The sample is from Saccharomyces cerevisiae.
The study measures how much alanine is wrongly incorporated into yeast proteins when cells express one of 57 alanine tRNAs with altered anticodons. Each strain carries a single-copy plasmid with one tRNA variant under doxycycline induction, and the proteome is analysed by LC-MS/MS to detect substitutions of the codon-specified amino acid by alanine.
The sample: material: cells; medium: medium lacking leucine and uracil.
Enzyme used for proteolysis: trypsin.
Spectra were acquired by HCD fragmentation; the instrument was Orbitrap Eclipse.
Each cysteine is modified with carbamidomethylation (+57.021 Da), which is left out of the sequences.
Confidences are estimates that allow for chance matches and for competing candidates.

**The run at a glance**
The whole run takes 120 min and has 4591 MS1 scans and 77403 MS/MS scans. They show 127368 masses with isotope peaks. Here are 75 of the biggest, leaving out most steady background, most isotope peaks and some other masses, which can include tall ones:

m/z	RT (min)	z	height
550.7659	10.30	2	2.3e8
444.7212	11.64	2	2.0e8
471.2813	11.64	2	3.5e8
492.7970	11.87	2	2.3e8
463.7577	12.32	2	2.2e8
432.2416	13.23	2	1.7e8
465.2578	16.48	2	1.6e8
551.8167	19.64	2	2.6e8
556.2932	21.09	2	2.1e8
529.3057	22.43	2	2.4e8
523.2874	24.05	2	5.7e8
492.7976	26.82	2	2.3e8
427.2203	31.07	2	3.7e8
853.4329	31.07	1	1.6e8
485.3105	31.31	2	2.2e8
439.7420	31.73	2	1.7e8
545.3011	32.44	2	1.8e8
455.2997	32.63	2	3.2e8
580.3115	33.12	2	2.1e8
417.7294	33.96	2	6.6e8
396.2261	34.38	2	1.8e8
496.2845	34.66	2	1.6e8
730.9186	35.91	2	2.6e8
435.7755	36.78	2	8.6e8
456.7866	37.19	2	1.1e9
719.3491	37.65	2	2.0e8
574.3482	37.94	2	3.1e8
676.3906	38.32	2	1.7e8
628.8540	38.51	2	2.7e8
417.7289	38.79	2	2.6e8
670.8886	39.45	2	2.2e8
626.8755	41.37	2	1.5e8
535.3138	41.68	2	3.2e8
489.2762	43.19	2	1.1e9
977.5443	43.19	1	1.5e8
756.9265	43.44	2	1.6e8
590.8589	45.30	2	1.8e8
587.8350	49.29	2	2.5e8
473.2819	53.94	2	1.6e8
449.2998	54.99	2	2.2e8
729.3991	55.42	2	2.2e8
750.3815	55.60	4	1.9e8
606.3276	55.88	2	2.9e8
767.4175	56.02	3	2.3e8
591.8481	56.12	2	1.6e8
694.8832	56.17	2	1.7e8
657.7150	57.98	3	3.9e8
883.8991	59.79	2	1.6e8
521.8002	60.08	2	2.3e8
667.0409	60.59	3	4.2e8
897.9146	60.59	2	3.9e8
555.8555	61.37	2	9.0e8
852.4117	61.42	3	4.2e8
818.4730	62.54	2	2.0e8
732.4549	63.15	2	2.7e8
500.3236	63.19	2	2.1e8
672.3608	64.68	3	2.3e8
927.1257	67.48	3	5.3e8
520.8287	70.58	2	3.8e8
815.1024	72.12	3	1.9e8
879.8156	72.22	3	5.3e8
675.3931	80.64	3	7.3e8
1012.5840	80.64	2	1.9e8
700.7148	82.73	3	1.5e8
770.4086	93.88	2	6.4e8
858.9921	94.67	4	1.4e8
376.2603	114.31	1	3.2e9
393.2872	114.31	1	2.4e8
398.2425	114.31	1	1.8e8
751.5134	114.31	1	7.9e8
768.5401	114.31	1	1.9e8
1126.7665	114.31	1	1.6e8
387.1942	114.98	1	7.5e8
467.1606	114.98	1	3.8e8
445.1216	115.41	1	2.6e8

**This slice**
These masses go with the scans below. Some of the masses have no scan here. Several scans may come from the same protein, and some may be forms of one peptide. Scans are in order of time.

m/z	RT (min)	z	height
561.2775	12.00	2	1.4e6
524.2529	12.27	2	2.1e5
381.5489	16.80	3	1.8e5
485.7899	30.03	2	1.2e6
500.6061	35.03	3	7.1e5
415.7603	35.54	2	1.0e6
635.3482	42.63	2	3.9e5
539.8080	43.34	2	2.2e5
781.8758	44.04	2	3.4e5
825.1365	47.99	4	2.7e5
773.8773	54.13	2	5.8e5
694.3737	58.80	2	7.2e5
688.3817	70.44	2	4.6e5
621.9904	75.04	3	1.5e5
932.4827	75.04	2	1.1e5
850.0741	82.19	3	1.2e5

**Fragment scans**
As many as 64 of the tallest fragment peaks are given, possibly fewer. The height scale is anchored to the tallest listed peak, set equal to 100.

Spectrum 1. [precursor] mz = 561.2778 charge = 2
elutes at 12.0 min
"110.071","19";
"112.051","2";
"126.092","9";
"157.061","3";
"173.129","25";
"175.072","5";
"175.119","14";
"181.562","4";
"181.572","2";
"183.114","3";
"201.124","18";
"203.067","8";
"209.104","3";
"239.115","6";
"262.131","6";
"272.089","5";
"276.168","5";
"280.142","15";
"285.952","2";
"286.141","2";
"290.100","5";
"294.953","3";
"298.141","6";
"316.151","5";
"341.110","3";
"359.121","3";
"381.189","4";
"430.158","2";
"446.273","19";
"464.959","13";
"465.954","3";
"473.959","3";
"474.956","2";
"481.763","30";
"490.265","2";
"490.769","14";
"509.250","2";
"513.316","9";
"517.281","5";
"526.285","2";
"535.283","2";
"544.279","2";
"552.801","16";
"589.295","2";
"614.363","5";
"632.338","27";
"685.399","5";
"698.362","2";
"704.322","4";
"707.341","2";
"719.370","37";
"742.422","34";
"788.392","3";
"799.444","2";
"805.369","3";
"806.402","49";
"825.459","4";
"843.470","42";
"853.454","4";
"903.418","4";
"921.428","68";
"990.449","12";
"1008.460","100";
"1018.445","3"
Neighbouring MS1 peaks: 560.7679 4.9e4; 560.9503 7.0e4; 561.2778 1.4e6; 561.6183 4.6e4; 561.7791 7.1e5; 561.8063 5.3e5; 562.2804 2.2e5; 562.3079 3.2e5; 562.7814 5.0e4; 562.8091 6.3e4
Peak labels: 175.119 -> y1 +R | 276.168 -> y2 +T | 446.273 -> y3 +K(+42.01) | 632.338 -> y5 +AD | 719.370 -> y6 +S | 806.402 -> y7 +S | 921.428 -> y8 +D | 1008.460 -> y9 +S | 201.124 -> b2 +IS | 316.151 -> b3 +D | 544.279 -> y4-17 | 788.392 -> y7-18 | 903.418 -> y8-18 | 990.449 -> y9-18 | 183.114 -> b2-18 | 298.141 -> b3-18 | 173.129 -> a2 | 157.061 -> int SS-18 | 175.072 -> int SS | 203.067 -> int SD | 272.089 -> int SDS-18 | 286.141 -> int DK(+42.01) | 290.100 -> int SDS | 126.092 -> K(ac)-17 immonium
Candidates, best first:
1. ISDSSADK(+42.01)TR | 99%
Protein: Elongator complex protein 4 (ELP4, Q02884)

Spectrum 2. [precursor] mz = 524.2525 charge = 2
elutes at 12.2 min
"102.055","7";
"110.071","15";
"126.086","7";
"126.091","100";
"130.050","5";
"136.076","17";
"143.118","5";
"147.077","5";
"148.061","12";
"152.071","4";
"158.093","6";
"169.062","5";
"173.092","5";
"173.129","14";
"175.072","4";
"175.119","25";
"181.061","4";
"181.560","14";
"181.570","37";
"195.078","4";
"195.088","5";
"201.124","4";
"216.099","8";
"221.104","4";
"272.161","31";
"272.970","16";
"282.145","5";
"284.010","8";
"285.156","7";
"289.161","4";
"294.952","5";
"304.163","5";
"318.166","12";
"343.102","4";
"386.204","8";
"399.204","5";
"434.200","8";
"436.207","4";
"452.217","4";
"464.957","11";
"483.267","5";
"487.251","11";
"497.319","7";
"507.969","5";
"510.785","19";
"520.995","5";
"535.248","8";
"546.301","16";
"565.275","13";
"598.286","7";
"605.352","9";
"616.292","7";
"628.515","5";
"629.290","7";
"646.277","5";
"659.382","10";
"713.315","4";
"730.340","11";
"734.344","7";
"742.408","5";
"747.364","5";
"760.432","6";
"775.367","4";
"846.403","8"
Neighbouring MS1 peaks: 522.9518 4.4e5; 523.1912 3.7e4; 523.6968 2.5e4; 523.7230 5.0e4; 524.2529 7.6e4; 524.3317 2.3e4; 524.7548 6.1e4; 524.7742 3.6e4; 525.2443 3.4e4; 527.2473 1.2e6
Peak labels: 148.061 -> y1 +E | 318.166 -> y2 +K(+42.01) | 272.161 -> b2 +TK(+42.01) | 386.204 -> b3 +N | 487.251 -> b4 +T | 616.292 -> b5 +E | 730.340 -> b6 +N | 130.050 -> y1-18 | 598.286 -> b5-18 | 713.315 -> b6-17 | 102.055 -> E immonium | 126.091 -> K(ac)-17 immonium | 143.118 -> K(ac) immonium
Candidates, best first:
1. TK(+42.01)NTENK(+42.01)E | 85%
Protein: Uncharacterized protein YGL159W (YGL159W, P53110)

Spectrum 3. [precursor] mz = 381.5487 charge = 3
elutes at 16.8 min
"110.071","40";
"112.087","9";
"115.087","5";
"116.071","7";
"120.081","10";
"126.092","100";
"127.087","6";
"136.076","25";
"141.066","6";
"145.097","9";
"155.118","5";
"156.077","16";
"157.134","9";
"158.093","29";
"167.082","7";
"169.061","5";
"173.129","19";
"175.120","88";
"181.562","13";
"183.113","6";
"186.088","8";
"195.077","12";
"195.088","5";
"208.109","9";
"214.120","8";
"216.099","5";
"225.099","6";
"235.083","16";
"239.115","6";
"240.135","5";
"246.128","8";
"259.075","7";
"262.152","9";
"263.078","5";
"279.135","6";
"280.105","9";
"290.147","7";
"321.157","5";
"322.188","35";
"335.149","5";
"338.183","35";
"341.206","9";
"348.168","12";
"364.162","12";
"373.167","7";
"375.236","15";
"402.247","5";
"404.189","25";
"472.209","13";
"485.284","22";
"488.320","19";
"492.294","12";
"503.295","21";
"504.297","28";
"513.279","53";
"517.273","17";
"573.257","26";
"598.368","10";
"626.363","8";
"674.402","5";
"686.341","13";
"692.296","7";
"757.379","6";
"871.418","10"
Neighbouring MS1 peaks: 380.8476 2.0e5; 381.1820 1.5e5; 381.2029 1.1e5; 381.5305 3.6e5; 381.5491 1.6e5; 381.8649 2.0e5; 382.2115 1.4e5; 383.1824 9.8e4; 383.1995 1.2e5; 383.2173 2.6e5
Peak labels: 175.120 -> y1 +R | 290.147 -> y2 +D | 404.189 -> y3 +N | 517.273 -> y4 +L | 513.279 -> b4 | 626.363 -> b5 +I | 158.093 -> y1-17 | 485.284 -> a4 | 598.368 -> a5 | 112.087 -> R-17 immonium | 126.092 -> K(ac)-17 immonium
Candidates, best first:
1. K(+42.01)RGEILNDR | 99%
Protein: Elongator complex protein 4 (ELP4, Q02884)
Further peaks fit a co-eluting peptide: ATVNALTHCR (3+), giving 335.149 -> y2 | 472.209 -> y3 | 573.257 -> y4 | 686.341 -> y5 | 757.379 -> y6 | 871.418 -> y7

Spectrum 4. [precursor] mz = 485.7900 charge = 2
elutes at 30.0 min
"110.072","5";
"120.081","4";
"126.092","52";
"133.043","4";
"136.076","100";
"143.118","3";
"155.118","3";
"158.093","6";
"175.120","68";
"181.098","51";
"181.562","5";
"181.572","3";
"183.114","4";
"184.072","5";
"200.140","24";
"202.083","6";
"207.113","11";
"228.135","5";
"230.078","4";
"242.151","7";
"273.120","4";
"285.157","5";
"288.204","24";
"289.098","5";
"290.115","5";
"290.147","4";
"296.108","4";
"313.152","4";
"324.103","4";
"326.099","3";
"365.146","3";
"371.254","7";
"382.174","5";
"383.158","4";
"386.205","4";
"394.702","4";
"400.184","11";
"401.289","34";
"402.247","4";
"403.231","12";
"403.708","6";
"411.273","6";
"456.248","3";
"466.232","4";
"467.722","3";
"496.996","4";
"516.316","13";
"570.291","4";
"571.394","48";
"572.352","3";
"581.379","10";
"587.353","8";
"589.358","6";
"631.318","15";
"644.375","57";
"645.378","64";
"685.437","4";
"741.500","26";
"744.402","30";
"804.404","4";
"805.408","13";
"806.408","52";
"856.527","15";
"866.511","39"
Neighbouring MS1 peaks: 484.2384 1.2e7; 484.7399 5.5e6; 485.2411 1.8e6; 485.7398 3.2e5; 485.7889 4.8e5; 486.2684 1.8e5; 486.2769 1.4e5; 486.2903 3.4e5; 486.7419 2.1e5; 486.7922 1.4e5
Peak labels: 175.120 -> y1 +R | 288.204 -> y2 +I | 401.289 -> y3 +L | 571.394 -> y4 +K(+42.01) | 741.500 -> y5 +K(+42.01) | 371.254 -> y5^2+ | 856.527 -> y6 +D | 230.078 -> b2 +ND | 400.184 -> b3 +K(+42.01) | 570.291 -> b4 +K(+42.01) | 158.093 -> y1-17 | 382.174 -> b3-18 | 383.158 -> b3-17 | 202.083 -> a2 | 456.248 -> int DK(+42.01)K(+42.01) | 126.092 -> K(ac)-17 immonium | 143.118 -> K(ac) immonium
Candidates, best first:
1. NDK(+42.01)K(+42.01)LIR | 90%
Protein: Elongator complex protein 4 (ELP4, Q02884)

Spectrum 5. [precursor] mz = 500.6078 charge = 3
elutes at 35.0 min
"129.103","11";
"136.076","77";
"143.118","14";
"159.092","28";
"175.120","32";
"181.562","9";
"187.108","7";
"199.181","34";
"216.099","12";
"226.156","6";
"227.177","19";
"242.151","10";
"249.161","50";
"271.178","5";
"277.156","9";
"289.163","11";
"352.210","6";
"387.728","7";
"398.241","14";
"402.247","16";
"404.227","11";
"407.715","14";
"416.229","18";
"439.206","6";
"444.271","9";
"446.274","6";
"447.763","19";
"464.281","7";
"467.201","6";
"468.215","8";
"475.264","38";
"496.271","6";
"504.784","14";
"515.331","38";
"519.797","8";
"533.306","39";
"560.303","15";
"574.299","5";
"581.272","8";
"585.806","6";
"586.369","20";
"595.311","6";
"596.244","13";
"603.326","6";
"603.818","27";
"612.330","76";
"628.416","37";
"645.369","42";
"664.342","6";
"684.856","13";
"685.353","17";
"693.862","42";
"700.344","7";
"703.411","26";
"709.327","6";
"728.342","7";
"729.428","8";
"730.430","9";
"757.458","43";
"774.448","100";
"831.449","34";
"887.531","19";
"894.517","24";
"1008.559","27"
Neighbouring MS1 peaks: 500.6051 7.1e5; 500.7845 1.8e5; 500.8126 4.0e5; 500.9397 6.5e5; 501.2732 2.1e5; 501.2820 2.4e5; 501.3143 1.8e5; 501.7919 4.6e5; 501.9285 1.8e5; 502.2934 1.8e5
Peak labels: 175.120 -> y1 +R | 289.163 -> y2 +N | 402.247 -> y3 +L | 515.331 -> y4 +L | 628.416 -> y5 +I | 757.458 -> y6 +E | 894.517 -> y7 +H | 447.763 -> y7^2+ | 1008.559 -> y8 +N | 504.784 -> y8^2+ | 612.330 -> y10^2+ +SQ | 693.862 -> y11^2+ +Y | 277.156 -> b2 +LY | 496.271 -> y8-17^2+ | 560.303 -> y9-17^2+ | 603.326 -> y10-18^2+ | 603.818 -> y10-17^2+ | 684.856 -> y11-18^2+ | 685.353 -> y11-17^2+ | 249.161 -> a2 | 199.181 -> int IL-28 | 216.099 -> int SQ | 227.177 -> int IL | 467.201 -> int SQNH | 136.076 -> Y immonium
Candidates, best first:
1. LYSQNHEILLNR | 99%
Protein: Uncharacterized protein YGL159W (YGL159W, P53110)

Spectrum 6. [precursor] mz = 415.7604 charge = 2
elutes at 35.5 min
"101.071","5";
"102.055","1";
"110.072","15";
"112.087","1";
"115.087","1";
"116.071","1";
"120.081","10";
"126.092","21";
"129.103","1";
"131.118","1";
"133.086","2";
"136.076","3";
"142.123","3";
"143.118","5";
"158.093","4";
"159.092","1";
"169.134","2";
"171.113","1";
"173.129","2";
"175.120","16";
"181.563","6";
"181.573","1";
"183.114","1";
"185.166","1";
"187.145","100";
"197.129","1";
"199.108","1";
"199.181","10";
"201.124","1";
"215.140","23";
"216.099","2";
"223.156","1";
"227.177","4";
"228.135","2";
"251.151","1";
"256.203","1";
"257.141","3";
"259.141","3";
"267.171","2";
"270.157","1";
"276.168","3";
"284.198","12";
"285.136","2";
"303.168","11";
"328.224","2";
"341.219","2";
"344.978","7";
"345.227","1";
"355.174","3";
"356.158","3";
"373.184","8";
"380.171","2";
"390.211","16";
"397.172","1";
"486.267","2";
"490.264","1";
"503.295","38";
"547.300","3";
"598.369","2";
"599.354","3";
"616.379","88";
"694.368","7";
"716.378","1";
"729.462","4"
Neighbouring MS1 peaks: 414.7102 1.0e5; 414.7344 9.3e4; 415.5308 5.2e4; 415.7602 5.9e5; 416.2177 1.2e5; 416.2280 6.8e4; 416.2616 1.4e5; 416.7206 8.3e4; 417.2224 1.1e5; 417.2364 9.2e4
Peak labels: 175.120 -> y1 +R | 276.168 -> y2 +T | 390.211 -> y3 +N | 503.295 -> y4 +I | 616.379 -> y5 +L | 729.462 -> y6 +L | 215.140 -> b2 +TL | 328.224 -> b3 +L | 158.093 -> y1-17 | 259.141 -> y2-17 | 373.184 -> y3-17 | 486.267 -> y4-17 | 598.369 -> y5-18 | 599.354 -> y5-17 | 197.129 -> b2-18 | 187.145 -> a2 | 199.181 -> int LL-28 | 216.099 -> int NT | 227.177 -> int LL | 228.135 -> int IN | 341.219 -> int LIN | 112.087 -> R-17 immonium
Candidates, best first:
1. TLLINTR | 85%
2. TLLLNTR | 15%
The sequence fits with Ile and with Leu.
Protein: Serine/threonine-protein kinase DBF20 (DBF20, P32328) (or a close relative)

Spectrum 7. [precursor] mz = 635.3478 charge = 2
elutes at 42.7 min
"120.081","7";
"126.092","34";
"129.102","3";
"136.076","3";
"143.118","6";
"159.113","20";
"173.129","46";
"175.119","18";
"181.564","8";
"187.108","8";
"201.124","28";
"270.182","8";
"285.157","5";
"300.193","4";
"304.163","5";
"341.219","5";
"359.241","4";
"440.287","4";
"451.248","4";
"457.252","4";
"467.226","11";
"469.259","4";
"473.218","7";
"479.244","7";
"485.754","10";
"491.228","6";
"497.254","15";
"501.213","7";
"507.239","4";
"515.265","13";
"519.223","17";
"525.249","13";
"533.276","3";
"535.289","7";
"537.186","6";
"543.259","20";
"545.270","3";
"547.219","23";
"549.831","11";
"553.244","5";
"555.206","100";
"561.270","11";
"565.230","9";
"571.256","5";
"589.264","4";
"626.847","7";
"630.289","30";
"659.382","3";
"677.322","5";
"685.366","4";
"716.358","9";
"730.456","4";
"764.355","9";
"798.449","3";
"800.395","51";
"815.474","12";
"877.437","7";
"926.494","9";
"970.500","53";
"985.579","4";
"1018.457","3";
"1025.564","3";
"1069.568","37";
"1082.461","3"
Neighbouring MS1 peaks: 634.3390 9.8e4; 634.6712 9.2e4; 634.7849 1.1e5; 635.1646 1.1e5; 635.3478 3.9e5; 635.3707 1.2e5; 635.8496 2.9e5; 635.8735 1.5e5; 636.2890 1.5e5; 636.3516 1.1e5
Peak labels: 175.119 -> y1 +R | 304.163 -> y2 +E | 467.226 -> y3 +Y | 630.289 -> y4 +Y | 800.395 -> y5 +K(+42.01) | 970.500 -> y6 +K(+42.01) | 485.754 -> y6^2+ | 1069.568 -> y7 +V | 535.289 -> y7^2+ | 201.124 -> b2 +SL | 300.193 -> b3 +V | 173.129 -> a2 | 440.287 -> int VK(+42.01)K(+42.01) | 126.092 -> K(ac)-17 immonium | 136.076 -> Y immonium | 143.118 -> K(ac) immonium
Candidates, best first:
1. SLVK(+42.01)K(+42.01)YYER | 90%
Protein: Elongator complex protein 4 (ELP4, Q02884)

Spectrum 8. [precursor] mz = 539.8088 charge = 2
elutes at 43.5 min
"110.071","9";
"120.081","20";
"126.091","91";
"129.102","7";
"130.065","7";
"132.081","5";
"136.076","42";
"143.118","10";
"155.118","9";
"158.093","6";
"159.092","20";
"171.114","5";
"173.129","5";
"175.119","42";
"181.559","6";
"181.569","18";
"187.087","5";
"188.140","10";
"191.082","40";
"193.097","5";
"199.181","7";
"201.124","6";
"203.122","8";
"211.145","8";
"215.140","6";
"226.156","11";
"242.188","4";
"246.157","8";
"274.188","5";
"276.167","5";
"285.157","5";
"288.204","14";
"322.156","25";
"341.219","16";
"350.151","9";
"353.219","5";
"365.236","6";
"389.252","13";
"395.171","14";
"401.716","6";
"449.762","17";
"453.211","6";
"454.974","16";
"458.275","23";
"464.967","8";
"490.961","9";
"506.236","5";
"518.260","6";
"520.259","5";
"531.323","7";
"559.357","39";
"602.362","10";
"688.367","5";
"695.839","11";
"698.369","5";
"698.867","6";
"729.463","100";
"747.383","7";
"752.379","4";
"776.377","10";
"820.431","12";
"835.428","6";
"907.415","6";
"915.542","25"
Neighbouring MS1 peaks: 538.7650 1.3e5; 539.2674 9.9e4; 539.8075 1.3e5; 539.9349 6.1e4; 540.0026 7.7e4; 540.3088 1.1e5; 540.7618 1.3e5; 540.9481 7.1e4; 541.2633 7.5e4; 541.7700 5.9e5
Peak labels: 175.119 -> y1 +R | 288.204 -> y2 +L | 389.252 -> y3 +T | 559.357 -> y4 +K(+42.01) | 729.463 -> y5 +K(+42.01) | 365.236 -> y5^2+ | 915.542 -> y6 +W | 458.275 -> y6^2+ | 350.151 -> b2 +YW | 520.259 -> b3 +K(+42.01) | 158.093 -> y1-17 | 449.762 -> y6-17^2+ | 322.156 -> a2 | 215.140 -> int TL | 341.219 -> int K(+42.01)K(+42.01) | 126.091 -> K(ac)-17 immonium | 136.076 -> Y immonium | 143.118 -> K(ac) immonium | 159.092 -> W immonium
Candidates, best first:
1. YWK(+42.01)K(+42.01)TLR | 90%
Protein: Serine/threonine-protein kinase DBF20 (DBF20, P32328)

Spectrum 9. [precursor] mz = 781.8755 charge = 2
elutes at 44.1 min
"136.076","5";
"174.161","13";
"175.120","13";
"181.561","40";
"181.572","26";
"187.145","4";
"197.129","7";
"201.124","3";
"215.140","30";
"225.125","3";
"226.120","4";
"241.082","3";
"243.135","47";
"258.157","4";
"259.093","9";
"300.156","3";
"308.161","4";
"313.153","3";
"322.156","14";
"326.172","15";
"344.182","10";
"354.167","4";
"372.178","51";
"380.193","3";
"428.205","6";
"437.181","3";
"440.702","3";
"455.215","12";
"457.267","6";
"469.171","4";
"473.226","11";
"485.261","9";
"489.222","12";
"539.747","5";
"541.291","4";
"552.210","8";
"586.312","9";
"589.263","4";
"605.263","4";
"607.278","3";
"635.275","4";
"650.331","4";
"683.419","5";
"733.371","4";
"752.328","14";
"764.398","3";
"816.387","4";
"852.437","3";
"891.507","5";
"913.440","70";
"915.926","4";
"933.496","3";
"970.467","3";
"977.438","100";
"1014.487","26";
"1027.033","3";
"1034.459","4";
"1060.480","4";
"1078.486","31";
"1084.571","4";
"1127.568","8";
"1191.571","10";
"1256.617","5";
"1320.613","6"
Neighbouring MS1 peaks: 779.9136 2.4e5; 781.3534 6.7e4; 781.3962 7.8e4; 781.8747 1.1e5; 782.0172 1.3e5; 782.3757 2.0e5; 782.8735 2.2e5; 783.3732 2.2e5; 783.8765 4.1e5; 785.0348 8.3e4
Peak labels: 175.120 -> y1 +R | 322.156 -> y2 +M(+15.99) | 437.181 -> y3 +D | 552.210 -> y4 +D | 752.328 -> y6 +SI | 977.438 -> y8 +PQ | 489.222 -> y8^2+ | 1078.486 -> y9 +T | 539.747 -> y9^2+ | 1191.571 -> y10 +I | 1320.613 -> y11 +E | 243.135 -> b2 +LE | 372.178 -> b3 +E | 485.261 -> b4 +I | 586.312 -> b5 +T | 258.157 -> y2-64 | 816.387 -> y7-64 | 913.440 -> y8-64 | 1014.487 -> y9-64 | 1060.480 -> y9-18 | 1127.568 -> y10-64 | 1256.617 -> y11-64 | 225.125 -> b2-18 | 354.167 -> b3-18 | 215.140 -> a2 | 344.182 -> a3 | 457.267 -> a4 | 201.124 -> int SI | 226.120 -> int PQ | 241.082 -> int EE-18 | 259.093 -> int EE | 313.153 -> int PQS | 473.226 -> int EEIT
Candidates, best first:
1. LEEITPQSIDDM(+15.99)R | 99%
Protein: PAN2-PAN3 deadenylation complex subunit PAN3 (PAN3, P36102)

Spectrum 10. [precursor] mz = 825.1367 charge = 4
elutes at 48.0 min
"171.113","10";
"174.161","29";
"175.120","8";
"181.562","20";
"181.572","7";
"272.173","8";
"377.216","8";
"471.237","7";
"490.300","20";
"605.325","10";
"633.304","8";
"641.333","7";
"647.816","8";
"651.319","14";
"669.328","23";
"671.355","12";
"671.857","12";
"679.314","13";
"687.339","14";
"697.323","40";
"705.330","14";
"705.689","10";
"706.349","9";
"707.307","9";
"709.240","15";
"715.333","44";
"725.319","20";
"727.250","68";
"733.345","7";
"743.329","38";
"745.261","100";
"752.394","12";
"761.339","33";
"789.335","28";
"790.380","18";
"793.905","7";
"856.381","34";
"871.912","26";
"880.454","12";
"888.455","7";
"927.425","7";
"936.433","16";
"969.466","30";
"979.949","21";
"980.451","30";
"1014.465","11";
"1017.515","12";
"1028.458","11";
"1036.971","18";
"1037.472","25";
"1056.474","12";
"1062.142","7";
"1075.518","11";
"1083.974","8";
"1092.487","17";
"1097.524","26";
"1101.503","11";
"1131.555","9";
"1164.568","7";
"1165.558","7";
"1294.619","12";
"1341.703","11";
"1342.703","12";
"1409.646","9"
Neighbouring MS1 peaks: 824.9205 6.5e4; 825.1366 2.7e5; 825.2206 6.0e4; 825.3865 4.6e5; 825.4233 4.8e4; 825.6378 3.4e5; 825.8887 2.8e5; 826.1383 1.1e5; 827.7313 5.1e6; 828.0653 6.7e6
Peak labels: 175.120 -> y1 +R | 377.216 -> y3 +TT | 490.300 -> y4 +I | 605.325 -> y5 +D | 752.394 -> y6 +F | 880.454 -> y7 +Q | 1017.515 -> y8 +H | 1131.555 -> y9 +N | 1294.619 -> y10 +Y | 647.816 -> y10^2+ | 1409.646 -> y11 +D | 705.330 -> y11^2+ | 790.380 -> y12^2+ +K(+42.01) | 871.912 -> y13^2+ +Y | 936.433 -> y14^2+ +E | 979.949 -> y15^2+ +S | 1036.971 -> y16^2+ +N | 1062.142 -> y26^3+ | 171.113 -> b2 +LG | 856.381 -> b8 | 969.466 -> b9 +I | 1097.524 -> b10 +Q | 1083.974 -> b18^2+ | 927.425 -> y14-18^2+ | 1028.458 -> y16-17^2+ | 1092.487 -> y17-17^2+ | 980.451 -> y15^2+ iso1 | 1037.472 -> y16^2+ iso1
Candidates, best first:
1. LGSPDRDDIQQNSEYK(+42.01)DYNHQFDITTR | 99%
Protein: Elongator complex protein 4 (ELP4, Q02884)

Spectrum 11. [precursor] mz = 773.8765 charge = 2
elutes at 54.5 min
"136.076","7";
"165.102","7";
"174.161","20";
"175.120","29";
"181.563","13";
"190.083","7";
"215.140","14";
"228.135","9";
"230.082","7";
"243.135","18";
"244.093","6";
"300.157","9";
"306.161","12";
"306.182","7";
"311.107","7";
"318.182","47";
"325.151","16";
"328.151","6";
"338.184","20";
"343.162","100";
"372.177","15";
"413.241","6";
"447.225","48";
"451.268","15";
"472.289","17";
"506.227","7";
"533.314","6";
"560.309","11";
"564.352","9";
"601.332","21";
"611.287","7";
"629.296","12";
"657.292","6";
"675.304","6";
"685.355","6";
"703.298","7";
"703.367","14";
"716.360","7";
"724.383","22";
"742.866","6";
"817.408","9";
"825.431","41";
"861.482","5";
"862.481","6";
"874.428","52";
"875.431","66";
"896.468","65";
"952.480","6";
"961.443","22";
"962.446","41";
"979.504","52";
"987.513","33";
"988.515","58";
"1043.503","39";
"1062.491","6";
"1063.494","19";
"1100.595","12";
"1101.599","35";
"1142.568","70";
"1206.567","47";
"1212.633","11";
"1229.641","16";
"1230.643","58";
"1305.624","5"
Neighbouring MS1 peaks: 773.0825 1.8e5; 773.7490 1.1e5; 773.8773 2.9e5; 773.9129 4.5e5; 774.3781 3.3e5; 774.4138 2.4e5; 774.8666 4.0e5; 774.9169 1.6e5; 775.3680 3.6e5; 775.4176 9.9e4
Compared with scan 9, this peptide measures about 16.00 Da lighter. Recurring here: scan 9's b2, b3 and y1. Shifted by that mass: scan 9's y2 to 306.161, y8 to 961.443, y9 to 1062.491.
Peak labels: 175.120 -> y1 +R | 306.161 -> y2 +M | 961.443 -> y8 | 1062.491 -> y9 +T | 243.135 -> b2 +LE | 372.177 -> b3 +E | 215.140 -> a2
Candidates, best first:
1. LEEITPQSIDDMR | 90%
Protein: PAN2-PAN3 deadenylation complex subunit PAN3 (PAN3, P36102)

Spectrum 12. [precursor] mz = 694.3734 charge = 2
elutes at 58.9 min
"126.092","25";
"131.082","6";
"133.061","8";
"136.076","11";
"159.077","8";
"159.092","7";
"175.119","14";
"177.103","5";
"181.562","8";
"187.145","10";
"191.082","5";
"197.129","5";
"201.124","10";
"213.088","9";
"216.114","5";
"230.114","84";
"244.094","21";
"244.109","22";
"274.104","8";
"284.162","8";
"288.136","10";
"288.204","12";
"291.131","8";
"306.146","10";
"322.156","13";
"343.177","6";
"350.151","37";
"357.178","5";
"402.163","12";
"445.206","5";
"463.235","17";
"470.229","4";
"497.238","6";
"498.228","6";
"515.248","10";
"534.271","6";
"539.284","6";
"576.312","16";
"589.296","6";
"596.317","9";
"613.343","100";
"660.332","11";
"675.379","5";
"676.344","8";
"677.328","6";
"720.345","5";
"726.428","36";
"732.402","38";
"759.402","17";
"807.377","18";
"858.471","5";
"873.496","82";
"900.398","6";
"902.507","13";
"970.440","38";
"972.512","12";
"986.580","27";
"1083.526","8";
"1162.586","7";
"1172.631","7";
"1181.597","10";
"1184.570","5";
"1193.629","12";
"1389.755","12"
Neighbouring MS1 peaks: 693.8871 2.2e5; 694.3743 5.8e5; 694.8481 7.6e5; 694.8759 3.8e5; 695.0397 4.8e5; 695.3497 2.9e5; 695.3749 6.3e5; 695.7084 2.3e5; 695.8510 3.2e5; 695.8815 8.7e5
Peak labels: 175.119 -> y1 +R | 288.204 -> y2 +I | 613.343 -> y5 +PNN | 726.428 -> y6 +I | 873.496 -> y7 +F | 986.580 -> y8 +L | 159.077 -> b2 +SA | 274.104 -> b3 +D | 402.163 -> b4 +Q | 515.248 -> b5 +L | 596.317 -> y5-17 | 497.238 -> b5-18 | 131.082 -> a2 | 357.178 -> int DQL
Candidates, best first:
1. SADQLFIPNNIR | 99%
Protein: PAN2-PAN3 deadenylation complex subunit PAN3 (PAN3, P36102)

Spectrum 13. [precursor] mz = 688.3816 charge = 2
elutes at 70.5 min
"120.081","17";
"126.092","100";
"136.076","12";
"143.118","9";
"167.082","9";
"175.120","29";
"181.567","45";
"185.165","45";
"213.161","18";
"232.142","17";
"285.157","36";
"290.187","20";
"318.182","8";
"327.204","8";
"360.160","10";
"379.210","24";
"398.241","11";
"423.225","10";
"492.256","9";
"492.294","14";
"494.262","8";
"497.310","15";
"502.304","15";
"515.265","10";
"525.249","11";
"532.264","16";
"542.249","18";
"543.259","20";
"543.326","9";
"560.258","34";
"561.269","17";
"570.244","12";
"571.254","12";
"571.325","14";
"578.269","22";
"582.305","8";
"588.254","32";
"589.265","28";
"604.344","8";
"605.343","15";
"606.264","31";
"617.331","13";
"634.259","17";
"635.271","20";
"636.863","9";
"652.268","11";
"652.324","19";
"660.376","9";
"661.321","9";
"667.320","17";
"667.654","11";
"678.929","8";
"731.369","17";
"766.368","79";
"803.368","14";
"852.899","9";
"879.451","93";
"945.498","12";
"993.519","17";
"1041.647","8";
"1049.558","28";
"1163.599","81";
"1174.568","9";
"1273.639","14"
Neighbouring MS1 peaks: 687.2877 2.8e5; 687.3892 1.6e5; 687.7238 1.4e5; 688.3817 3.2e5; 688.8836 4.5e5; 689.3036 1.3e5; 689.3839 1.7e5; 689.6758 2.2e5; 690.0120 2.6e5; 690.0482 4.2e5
Peak labels: 175.120 -> y1 +R | 232.142 -> y2 +G | 379.210 -> y3 +F | 492.294 -> y4 +I | 652.324 -> y5 +C | 766.368 -> y6 +N | 879.451 -> y7 +L | 1049.558 -> y8 +K(+42.01) | 1163.599 -> y9 +N | 582.305 -> y9^2+ | 213.161 -> b2 +LV | 327.204 -> b3 +N | 497.310 -> b4 +K(+42.01) | 185.165 -> a2 | 318.182 -> int IFG | 398.241 -> int NK(+42.01)L | 120.081 -> F immonium | 126.092 -> K(ac)-17 immonium | 143.118 -> K(ac) immonium
Candidates, best first:
1. LVNK(+42.01)LNCIFGR | 99%
Protein: PAN2-PAN3 deadenylation complex subunit PAN3 (PAN3, P36102)

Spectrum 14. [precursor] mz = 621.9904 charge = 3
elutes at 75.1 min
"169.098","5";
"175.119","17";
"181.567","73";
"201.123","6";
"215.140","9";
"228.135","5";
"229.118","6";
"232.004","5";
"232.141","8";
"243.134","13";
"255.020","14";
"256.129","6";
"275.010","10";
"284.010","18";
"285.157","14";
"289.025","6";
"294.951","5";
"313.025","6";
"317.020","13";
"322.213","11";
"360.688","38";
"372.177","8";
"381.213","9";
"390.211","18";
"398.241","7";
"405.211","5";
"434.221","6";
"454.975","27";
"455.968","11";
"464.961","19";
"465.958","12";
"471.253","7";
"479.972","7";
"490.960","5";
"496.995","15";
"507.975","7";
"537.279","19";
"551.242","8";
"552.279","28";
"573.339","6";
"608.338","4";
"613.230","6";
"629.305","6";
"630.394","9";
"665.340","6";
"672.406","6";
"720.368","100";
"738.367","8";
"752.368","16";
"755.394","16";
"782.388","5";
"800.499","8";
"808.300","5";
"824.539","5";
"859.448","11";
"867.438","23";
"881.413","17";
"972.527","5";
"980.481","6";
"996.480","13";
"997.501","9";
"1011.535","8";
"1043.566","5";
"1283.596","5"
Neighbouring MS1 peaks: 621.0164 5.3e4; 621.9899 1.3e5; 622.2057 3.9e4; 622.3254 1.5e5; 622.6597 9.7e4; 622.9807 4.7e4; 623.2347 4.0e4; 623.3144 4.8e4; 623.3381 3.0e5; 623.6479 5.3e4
Peak labels: 175.119 -> y1 +R | 405.211 -> y3 +TE | 552.279 -> y4 +F | 720.368 -> y6 +PA | 360.688 -> y6^2+ | 867.438 -> y7 +F | 434.221 -> y7^2+ | 996.480 -> y8 +E | 243.134 -> b2 +LE | 372.177 -> b3 +E | 755.394 -> b6 +VK(+42.01)N | 738.367 -> b6-17 | 215.140 -> a2 | 398.241 -> int K(+42.01)NL
Candidates, best first:
1. LEEVK(+42.01)NLEFPAFTER | 99%
Protein: Serine/threonine-protein kinase DBF20 (DBF20, P32328)

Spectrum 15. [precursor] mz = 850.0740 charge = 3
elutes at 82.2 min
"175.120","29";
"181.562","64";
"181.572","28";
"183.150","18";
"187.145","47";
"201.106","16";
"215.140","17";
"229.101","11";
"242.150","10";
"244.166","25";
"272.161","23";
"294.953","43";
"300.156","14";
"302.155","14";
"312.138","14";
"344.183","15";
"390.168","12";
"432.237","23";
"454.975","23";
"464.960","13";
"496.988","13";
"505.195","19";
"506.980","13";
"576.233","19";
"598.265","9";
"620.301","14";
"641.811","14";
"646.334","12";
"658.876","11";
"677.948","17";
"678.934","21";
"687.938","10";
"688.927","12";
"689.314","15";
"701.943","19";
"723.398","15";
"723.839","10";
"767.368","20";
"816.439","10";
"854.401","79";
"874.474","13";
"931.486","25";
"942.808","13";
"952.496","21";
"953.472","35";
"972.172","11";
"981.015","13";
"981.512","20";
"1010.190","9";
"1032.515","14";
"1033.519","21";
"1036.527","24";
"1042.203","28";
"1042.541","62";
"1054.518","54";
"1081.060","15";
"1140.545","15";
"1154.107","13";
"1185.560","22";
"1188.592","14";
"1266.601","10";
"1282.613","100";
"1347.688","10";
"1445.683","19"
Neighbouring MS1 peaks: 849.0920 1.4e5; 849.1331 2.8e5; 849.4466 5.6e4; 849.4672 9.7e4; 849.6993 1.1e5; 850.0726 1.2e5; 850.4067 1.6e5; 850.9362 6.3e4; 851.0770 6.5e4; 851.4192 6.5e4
Peak labels: 175.120 -> y1 +R | 620.301 -> y5 | 767.368 -> y6 +F | 854.401 -> y7 +S | 953.472 -> y8 +V | 1054.518 -> y9 +T | 1185.560 -> y10 +M | 1282.613 -> y11 +P | 641.811 -> y11^2+ | 1445.683 -> y12 +Y | 215.140 -> b2 +TI | 344.183 -> b3 +E | 1266.601 -> b11 | 187.145 -> a2 | 300.156 -> int DAL | 390.168 -> int PYE | 505.195 -> int PYED | 576.233 -> int PYEDA | 689.314 -> int PYEDAL
Candidates, best first:
1. TIEAPYEDALYPMTVSFQESTR | 99%
Protein: Coatomer subunit delta (RET2, P43621)

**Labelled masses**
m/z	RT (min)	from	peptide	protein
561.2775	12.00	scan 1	ISDSSADK(+42.01)TR	ELP4
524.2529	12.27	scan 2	TK(+42.01)NTENK(+42.01)E	YGL159W
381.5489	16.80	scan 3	K(+42.01)RGEILNDR	ELP4
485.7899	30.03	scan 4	NDK(+42.01)K(+42.01)LIR	ELP4
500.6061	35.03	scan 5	LYSQNHEILLNR	YGL159W
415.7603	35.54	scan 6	TLLINTR	DBF20 (or a close relative)
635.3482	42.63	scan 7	SLVK(+42.01)K(+42.01)YYER	ELP4
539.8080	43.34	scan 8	YWK(+42.01)K(+42.01)TLR	DBF20
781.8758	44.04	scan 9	LEEITPQSIDDM(+15.99)R	PAN3
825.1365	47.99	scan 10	LGSPDRDDIQQNSEYK(+42.01)DYNHQFDITTR	ELP4
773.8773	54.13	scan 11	LEEITPQSIDDMR	PAN3
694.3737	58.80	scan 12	SADQLFIPNNIR	PAN3
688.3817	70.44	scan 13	LVNK(+42.01)LNCIFGR	PAN3
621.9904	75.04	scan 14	LEEVK(+42.01)NLEFPAFTER	DBF20
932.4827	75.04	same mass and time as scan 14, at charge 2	LEEVK(+42.01)NLEFPAFTER	DBF20
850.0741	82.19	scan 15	TIEAPYEDALYPMTVSFQESTR	RET2

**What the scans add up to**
- Scans 1, 3, 4, 7 and 10: 5 peptides of Elongator complex protein 4 (ELP4, Q02884). These scans cover residues 5-13, 136-145, 220-246, 279-285 and 316-324 of its 456 residues.
- Scans 2 and 5: 2 peptides of Uncharacterized protein YGL159W (YGL159W, P53110). These scans cover residues 36-47 and 363-370 of its 370 residues.
- Scans 6, 8 and 14: 3 peptides of Serine/threonine-protein kinase DBF20 (DBF20, P32328). These scans cover residues 256-262, 330-344 and 421-427 of its 564 residues. 1 of the peptides could also come from a close relative.
- Scans 9, 11, 12 and 13: 3 peptides of PAN2-PAN3 deadenylation complex subunit PAN3 (PAN3, P36102). These scans cover residues 252-263, 504-516 and 581-591 of its 679 residues.